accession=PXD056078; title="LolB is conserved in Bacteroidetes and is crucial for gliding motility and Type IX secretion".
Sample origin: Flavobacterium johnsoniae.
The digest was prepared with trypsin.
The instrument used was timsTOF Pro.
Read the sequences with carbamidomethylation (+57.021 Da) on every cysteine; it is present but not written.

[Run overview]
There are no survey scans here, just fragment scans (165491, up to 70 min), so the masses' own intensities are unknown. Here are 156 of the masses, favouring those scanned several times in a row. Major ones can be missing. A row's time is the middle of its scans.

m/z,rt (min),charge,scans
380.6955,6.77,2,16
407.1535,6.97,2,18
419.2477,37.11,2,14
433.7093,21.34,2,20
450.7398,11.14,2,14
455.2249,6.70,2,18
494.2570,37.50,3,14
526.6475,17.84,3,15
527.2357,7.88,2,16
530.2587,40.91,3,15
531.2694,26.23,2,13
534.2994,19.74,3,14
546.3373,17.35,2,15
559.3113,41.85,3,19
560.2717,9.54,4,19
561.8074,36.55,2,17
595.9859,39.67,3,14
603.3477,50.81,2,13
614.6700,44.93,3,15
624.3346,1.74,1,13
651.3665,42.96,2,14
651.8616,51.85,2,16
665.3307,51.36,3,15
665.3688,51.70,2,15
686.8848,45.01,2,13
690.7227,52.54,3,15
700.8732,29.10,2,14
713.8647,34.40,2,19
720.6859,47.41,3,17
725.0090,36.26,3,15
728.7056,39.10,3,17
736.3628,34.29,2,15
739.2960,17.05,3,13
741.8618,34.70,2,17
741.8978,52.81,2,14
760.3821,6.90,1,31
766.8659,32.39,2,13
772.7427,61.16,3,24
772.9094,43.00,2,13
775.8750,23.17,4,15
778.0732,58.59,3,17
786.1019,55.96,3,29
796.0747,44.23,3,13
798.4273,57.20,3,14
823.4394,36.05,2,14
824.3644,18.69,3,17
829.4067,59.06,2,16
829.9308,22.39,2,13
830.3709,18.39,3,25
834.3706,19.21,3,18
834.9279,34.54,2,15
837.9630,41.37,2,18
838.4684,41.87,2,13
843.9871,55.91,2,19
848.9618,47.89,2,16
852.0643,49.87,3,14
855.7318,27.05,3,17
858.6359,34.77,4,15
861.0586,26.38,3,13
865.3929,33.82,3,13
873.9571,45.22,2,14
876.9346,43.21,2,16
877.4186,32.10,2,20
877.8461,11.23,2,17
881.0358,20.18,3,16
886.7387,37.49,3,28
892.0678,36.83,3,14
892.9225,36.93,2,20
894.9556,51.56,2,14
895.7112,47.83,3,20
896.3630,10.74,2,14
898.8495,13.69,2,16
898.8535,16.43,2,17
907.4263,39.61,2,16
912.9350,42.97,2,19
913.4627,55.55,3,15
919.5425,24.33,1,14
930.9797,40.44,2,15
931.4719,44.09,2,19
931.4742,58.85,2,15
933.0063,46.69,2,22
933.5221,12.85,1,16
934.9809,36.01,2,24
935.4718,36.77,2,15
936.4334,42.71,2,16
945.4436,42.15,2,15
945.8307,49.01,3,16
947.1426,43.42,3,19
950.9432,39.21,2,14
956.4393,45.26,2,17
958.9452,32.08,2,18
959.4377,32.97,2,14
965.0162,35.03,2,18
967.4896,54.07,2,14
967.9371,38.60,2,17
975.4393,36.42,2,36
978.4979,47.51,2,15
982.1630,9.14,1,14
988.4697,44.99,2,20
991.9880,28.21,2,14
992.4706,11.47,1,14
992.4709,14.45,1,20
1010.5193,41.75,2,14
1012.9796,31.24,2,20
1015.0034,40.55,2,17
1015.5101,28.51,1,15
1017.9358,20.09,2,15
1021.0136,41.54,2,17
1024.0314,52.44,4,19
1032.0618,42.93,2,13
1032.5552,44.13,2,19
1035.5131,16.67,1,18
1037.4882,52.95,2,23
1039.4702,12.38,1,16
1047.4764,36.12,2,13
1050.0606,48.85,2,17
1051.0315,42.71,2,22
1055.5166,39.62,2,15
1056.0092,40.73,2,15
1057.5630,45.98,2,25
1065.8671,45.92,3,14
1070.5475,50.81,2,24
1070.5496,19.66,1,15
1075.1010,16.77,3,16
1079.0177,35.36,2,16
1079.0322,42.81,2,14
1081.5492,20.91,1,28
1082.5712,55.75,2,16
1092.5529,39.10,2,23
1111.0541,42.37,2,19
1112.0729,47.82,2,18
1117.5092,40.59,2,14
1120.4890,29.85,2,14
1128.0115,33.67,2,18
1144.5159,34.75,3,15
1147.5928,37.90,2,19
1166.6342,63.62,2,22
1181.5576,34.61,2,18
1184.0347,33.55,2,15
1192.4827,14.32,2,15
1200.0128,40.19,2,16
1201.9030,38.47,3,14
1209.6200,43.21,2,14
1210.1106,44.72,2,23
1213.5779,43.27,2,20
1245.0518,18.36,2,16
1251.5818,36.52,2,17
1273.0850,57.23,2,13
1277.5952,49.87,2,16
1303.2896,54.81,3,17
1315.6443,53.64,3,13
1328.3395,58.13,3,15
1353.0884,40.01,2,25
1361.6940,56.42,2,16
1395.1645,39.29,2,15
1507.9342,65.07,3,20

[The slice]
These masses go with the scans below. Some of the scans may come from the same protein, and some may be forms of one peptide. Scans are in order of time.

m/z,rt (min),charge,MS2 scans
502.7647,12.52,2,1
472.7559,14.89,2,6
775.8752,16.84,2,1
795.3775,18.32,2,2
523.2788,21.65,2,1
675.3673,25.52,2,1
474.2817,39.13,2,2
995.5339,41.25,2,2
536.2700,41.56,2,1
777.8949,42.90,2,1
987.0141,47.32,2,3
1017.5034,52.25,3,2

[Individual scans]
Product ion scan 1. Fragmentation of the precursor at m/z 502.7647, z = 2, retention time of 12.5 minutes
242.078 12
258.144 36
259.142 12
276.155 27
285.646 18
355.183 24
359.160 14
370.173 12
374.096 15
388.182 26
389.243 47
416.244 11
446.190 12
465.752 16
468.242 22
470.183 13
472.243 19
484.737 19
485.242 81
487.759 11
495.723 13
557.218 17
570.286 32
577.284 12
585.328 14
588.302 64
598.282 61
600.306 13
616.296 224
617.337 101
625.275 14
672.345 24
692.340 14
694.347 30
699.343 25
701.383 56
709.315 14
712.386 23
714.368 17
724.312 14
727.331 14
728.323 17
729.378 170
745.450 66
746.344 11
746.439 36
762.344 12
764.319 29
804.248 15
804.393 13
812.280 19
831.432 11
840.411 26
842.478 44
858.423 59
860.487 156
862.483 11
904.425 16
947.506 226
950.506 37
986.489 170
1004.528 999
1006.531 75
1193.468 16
Explained peaks: y2+ at 276.155; y3+ at 389.243; y6+ at 745.450; y7+ at 860.487; y8+ at 947.506; b4+ at 388.182; b6+ at 616.296; b7+ at 729.378; b8+ at 858.423; y2-H2O+ at 258.144; y7-H2O+ at 842.478; b3-H2O+ at 242.078; b4-H2O+ at 370.173; b6-H2O+ at 598.282; b8-H2O+ at 840.411; a6+ at 588.302; a7+ at 701.383; precursor+ at 1004.528; internal DKD at 359.160; internal SDKD at 446.190; internal DKDL at 472.243
Top candidate: GSDKDLIEK (0.90)

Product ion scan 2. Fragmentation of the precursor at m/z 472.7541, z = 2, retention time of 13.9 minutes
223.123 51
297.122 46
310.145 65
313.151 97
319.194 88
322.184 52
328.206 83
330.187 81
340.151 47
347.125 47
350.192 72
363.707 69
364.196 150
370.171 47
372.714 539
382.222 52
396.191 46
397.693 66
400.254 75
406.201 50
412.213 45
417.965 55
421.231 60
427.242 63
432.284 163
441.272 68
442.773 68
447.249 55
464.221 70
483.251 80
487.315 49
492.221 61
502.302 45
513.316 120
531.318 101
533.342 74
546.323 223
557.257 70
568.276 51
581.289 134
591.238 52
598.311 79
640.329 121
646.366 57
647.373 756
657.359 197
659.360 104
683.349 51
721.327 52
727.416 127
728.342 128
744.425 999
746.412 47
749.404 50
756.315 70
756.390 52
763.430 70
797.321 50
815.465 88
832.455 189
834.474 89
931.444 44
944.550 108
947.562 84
Explained peaks: y3+ at 319.194; y4+ at 432.284; y5+ at 546.323; y6+ at 647.373; y7+ at 744.425; y7++ at 372.714; y8+ at 815.465; y7-H2O++ at 363.707; y7-NH3++ at 364.196; internal PTN at 313.151
Top candidate: EAPTNITAK (0.99)
Source protein: Peptidase subfamily M16B-like protein (Fjoh_1543, A5FJP3)

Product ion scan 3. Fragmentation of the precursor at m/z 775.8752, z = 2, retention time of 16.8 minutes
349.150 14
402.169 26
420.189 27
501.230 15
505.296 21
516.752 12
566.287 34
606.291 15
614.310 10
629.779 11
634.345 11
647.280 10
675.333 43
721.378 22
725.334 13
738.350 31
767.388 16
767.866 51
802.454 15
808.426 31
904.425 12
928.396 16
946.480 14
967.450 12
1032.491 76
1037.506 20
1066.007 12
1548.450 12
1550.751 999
Explained peaks: y5+ at 505.296; y6+ at 634.345; y7+ at 721.378; y10+ at 1032.491; y10++ at 516.752; y11++ at 566.287; y13++ at 675.333; b3+ at 349.150; b4+ at 420.189; b6+ at 606.291; b7-H2O+ at 725.334; precursor+ at 1550.751
Top candidate: SNFAVSHSSESGTIK (0.99)
Source protein: CubicO group peptidase, beta-lactamase class C family (SAMN05444388_103454, A0A1M5LG91)

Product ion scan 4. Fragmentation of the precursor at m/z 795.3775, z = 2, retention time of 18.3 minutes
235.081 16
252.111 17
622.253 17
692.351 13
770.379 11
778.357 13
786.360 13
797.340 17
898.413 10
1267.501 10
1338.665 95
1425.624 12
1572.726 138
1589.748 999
Explained peaks: y6+ at 692.351; b2+ at 252.111; b8+ at 898.413; b2-NH3+ at 235.081; precursor+ at 1589.748
Top candidate: NHPSGEYLSEETVK (0.30) / NHPSGEYISEETVK (0.30)
Source protein: Peptidase subfamily M16B-like protein (Fjoh_1543, A5FJP3), if the peptide is right

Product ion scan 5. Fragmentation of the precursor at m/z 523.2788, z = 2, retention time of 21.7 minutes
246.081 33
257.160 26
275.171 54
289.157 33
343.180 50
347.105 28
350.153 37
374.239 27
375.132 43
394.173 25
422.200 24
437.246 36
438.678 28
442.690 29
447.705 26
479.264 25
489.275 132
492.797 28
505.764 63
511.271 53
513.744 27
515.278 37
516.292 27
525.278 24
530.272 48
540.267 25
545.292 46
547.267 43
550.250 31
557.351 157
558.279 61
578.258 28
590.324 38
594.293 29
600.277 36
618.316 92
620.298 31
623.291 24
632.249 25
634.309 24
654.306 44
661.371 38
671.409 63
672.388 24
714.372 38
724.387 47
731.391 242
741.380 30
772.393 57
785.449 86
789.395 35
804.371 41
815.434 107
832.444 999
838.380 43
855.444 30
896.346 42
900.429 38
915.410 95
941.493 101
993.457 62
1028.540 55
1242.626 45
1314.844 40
Explained peaks: y2+ at 275.171; y3+ at 374.239; y4+ at 489.275; y5+ at 618.316; y6+ at 731.391; y7+ at 832.444; y2-H2O+ at 257.160; y6-NH3+ at 714.372; b5-NH3+ at 540.267; b6-H2O+ at 654.306
Top candidate: NVTLEDVQK (0.99)
Source protein: Peptidase subfamily M16B-like protein (Fjoh_1543, A5FJP3)

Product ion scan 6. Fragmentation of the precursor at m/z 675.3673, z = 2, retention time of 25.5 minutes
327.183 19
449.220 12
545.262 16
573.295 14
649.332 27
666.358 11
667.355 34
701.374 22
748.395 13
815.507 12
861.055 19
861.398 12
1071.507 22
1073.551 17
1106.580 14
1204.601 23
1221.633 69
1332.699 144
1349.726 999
Explained peaks: y4+ at 449.220; y6+ at 649.332; y7+ at 748.395; y11+ at 1221.633; y10-H2O+ at 1106.580; y11-NH3+ at 1204.601; precursor-H2O++ at 666.358; precursor+ at 1349.726
Top candidate: KPQTFVLSNGMK (0.90)
Source protein: Peptidase subfamily M16B-like protein (Fjoh_1543, A5FJP3)

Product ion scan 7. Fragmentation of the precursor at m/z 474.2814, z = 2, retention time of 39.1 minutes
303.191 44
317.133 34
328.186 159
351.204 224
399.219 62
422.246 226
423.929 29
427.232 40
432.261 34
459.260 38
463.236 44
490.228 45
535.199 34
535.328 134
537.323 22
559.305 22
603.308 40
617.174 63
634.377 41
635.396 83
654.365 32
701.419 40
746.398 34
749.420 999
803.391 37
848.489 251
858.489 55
Explained peaks: y3+ at 351.204; y4+ at 422.246; y5+ at 535.328; y7+ at 749.420; y8+ at 848.489; internal DVL at 328.186
Top candidate: VVDVLAFGK (0.99)
Source protein: Peptidase subfamily M16B-like protein (Fjoh_1543, A5FJP3)

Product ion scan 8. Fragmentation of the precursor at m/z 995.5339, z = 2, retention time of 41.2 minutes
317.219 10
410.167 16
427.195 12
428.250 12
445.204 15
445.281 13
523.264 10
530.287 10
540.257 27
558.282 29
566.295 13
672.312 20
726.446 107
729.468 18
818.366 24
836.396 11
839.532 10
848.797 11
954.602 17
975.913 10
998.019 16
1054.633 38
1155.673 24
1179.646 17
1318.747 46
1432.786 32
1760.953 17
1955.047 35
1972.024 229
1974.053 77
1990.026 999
Explained peaks: y3+ at 317.219; y4+ at 445.281; y7+ at 726.446; y8+ at 839.532; y10+ at 1054.633; y11+ at 1155.673; y12+ at 1318.747; y13+ at 1432.786; y16+ at 1760.953; b4+ at 445.204; b5+ at 558.282; y4-NH3+ at 428.250; b4-H2O+ at 427.195; b7-NH3+ at 818.366
Top candidate: QTNTINYTTNLPLAQGIK (0.99)
Source protein: aldehyde dehydrogenase (NAD(+)) (SAMN05444388_101725, A0A1M6QA88)

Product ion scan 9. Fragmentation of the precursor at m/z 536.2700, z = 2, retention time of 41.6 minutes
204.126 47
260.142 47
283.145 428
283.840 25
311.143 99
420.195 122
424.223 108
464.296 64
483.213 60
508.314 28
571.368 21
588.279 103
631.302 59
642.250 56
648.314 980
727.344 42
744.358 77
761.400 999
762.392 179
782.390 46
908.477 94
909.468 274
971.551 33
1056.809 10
Explained peaks: y3+ at 420.195; y5+ at 648.314; y6+ at 761.400; y7+ at 908.477; b2+ at 311.143; b3+ at 424.223; y6-NH3+ at 744.358; a2+ at 283.145
Top candidate: YFLLDNMR (0.99)
Source protein: Peptidase subfamily M16B-like protein (Fjoh_1543, A5FJP3)

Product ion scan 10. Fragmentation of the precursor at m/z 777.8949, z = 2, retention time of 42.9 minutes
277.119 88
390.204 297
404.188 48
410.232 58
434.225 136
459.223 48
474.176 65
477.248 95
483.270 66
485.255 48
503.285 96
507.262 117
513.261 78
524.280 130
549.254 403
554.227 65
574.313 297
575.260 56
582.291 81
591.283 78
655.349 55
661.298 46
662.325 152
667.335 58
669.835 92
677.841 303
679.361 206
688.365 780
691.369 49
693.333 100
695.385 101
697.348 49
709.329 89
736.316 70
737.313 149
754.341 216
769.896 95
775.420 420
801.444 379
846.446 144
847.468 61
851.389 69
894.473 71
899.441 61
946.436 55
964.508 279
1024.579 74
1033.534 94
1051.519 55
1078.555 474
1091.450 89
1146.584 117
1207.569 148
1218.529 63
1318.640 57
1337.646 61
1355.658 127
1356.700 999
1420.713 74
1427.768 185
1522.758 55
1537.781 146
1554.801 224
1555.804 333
Explained peaks: y4+ at 390.204; y5+ at 503.285; y6+ at 574.313; y7+ at 688.365; y8+ at 801.444; y9+ at 964.508; y10+ at 1078.555; y12++ at 677.841; b5+ at 591.283; b6+ at 754.341; y12-NH3+ at 1337.646; b4-H2O+ at 459.223; b6-H2O+ at 736.316; b6-NH3+ at 737.313; internal FENY at 554.227
Top candidate: TVFENYINAIGGEK (0.99)
Source protein: Peptidase subfamily M16B-like protein (Fjoh_1543, A5FJP3)

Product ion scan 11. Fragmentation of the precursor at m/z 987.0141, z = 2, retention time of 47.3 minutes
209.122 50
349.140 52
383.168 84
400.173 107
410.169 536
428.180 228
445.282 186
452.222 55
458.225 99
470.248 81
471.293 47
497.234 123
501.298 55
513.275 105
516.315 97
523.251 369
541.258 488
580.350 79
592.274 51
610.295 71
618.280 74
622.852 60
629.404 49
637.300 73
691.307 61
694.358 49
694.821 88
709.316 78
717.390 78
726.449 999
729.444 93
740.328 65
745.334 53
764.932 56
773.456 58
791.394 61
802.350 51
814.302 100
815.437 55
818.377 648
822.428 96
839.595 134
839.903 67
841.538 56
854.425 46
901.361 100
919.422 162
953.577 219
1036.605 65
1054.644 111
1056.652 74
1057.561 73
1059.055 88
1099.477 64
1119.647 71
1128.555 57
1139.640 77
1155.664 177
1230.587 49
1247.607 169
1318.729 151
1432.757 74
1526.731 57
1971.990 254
Relative to scan 8, this peptide measures about 17.04 Da lighter. Shared peaks include that scan's y4+, y7+, y10+, y11+, y12+ and y13+.
Explained peaks: y4+ at 445.282; y5+ at 516.315; y6+ at 629.404; y7+ at 726.449; y9+ at 953.577; y10+ at 1054.644; y11+ at 1155.664; y12+ at 1318.729; y13+ at 1432.757; b4+ at 428.180; b5+ at 541.258; b7+ at 818.377; b8+ at 919.422; b11+ at 1247.607; y10-H2O+ at 1036.605; y14-NH3++ at 764.932; y15-NH3++ at 815.437; b4-H2O+ at 410.169; b5-H2O+ at 523.251; b6-H2O+ at 637.300; b11-NH3+ at 1230.587; internal PLAQGI at 580.350
Top candidate: (pyro)-QTNTINYTTNLPLAQGIK (0.99)
Source protein: aldehyde dehydrogenase (NAD(+)) (SAMN05444388_101725, A0A1M6QA88)

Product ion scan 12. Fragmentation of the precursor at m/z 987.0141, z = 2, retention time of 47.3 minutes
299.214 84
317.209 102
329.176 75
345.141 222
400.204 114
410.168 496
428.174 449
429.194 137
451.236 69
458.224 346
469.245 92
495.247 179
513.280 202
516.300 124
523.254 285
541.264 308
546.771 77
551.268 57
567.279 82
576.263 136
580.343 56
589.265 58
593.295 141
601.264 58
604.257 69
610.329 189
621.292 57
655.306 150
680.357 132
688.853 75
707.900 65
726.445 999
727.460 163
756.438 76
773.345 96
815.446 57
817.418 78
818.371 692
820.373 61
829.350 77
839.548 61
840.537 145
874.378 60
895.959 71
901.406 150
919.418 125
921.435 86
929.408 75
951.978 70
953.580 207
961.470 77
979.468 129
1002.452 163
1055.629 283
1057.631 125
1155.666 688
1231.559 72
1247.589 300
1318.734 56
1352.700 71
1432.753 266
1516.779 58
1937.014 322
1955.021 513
The same precursor as scan 11 and at about the same time. Shared peaks include that scan's b7+, b8+, b11+, y7+, y9+, y11+, y12+ and y13+.
Explained peaks: y7+ at 726.445; y8+ at 839.548; y9+ at 953.580; y11+ at 1155.666; y12+ at 1318.734; y13+ at 1432.753; b4+ at 428.174; b5+ at 541.264; b6+ at 655.306; b7+ at 818.371; b8+ at 919.418; b11+ at 1247.589; y13-H2O++ at 707.900; y15-NH3++ at 815.446; b4-H2O+ at 410.168; b5-H2O+ at 523.254; b8-H2O+ at 901.406; b9-H2O+ at 1002.452; internal PLAQGI at 580.343
Top candidate: (pyro)-QTNTINYTTNLPLAQGIK (0.90)
Source protein: aldehyde dehydrogenase (NAD(+)) (SAMN05444388_101725, A0A1M6QA88)

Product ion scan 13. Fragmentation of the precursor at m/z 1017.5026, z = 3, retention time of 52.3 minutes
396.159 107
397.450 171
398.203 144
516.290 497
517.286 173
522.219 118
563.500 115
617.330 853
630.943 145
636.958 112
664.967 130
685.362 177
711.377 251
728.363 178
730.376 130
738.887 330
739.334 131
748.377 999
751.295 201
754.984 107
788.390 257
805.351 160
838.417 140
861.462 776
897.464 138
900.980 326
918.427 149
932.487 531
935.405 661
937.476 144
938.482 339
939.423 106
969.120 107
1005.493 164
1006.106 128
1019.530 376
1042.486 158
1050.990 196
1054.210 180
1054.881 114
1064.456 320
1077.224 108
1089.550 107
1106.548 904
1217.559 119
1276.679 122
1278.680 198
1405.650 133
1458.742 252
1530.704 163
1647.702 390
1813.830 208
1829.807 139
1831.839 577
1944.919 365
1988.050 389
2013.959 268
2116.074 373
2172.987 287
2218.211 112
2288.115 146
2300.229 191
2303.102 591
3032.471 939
Explained peaks: y4+ at 516.290; y5+ at 617.330; y6+ at 748.377; y7+ at 861.462; y8+ at 932.487; y9+ at 1019.530; y10+ at 1106.548; y12+ at 1276.679; y18++ at 937.476; y20+ at 2116.074; y22+ at 2300.229; b5+ at 522.219; b7+ at 751.295; b9+ at 935.405; b10+ at 1064.456; b18+ at 1831.839; b19+ at 1944.919; b23+ at 2303.102; y6-H2O+ at 730.376; y10-NH3+ at 1089.550; y14-NH3+ at 1458.742; b18-H2O+ at 1813.830; b20-H2O+ at 2013.959; b22-NH3+ at 2172.987
Top candidate: YSGDVDNAIELQNGVAQGLSSAIMTNNLR (0.99)
Source protein: aldehyde dehydrogenase (NAD(+)) (SAMN05444388_101725, A0A1M6QA88)

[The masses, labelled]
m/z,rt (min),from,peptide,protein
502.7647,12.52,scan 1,GSDKDLIEK,-
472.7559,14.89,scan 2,EAPTNITAK,Peptidase subfamily M16B-like protein (A5FJP3)
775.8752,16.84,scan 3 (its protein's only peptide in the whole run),SNFAVSHSSESGTIK,"CubicO group peptidase, beta-lactamase class C family (A0A1M5LG91) (rests on one peptide)"
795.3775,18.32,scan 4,NHPSGEYLSEETVK (only a guess),"Peptidase subfamily M16B-like protein (A5FJP3), if the peptide is right"
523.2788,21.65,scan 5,NVTLEDVQK,Peptidase subfamily M16B-like protein (A5FJP3)
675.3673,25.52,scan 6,KPQTFVLSNGMK,Peptidase subfamily M16B-like protein (A5FJP3)
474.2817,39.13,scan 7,VVDVLAFGK,Peptidase subfamily M16B-like protein (A5FJP3)
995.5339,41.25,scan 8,QTNTINYTTNLPLAQGIK,aldehyde dehydrogenase (NAD(+)) (A0A1M6QA88)
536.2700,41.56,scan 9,YFLLDNMR,Peptidase subfamily M16B-like protein (A5FJP3)
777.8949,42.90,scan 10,TVFENYINAIGGEK,Peptidase subfamily M16B-like protein (A5FJP3)
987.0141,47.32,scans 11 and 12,(pyro)-QTNTINYTTNLPLAQGIK,aldehyde dehydrogenase (NAD(+)) (A0A1M6QA88)
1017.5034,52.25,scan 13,YSGDVDNAIELQNGVAQGLSSAIMTNNLR,aldehyde dehydrogenase (NAD(+)) (A0A1M6QA88)

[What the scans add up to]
- Scans 2, 5, 6, 7, 9 and 10: 6 peptides of Peptidase subfamily M16B-like protein (Fjoh_1543, A5FJP3). These scans cover residues 37-48, 172-180, 195-203, 427-434 and 473-495 of its 682 residues. Scan 4 may belong here too.
- Scans 8, 11, 12 and 13: 2 peptides of aldehyde dehydrogenase (NAD(+)) (SAMN05444388_101725, A0A1M6QA88). These scans cover residues 414-442 and 497-514 of its 517 residues.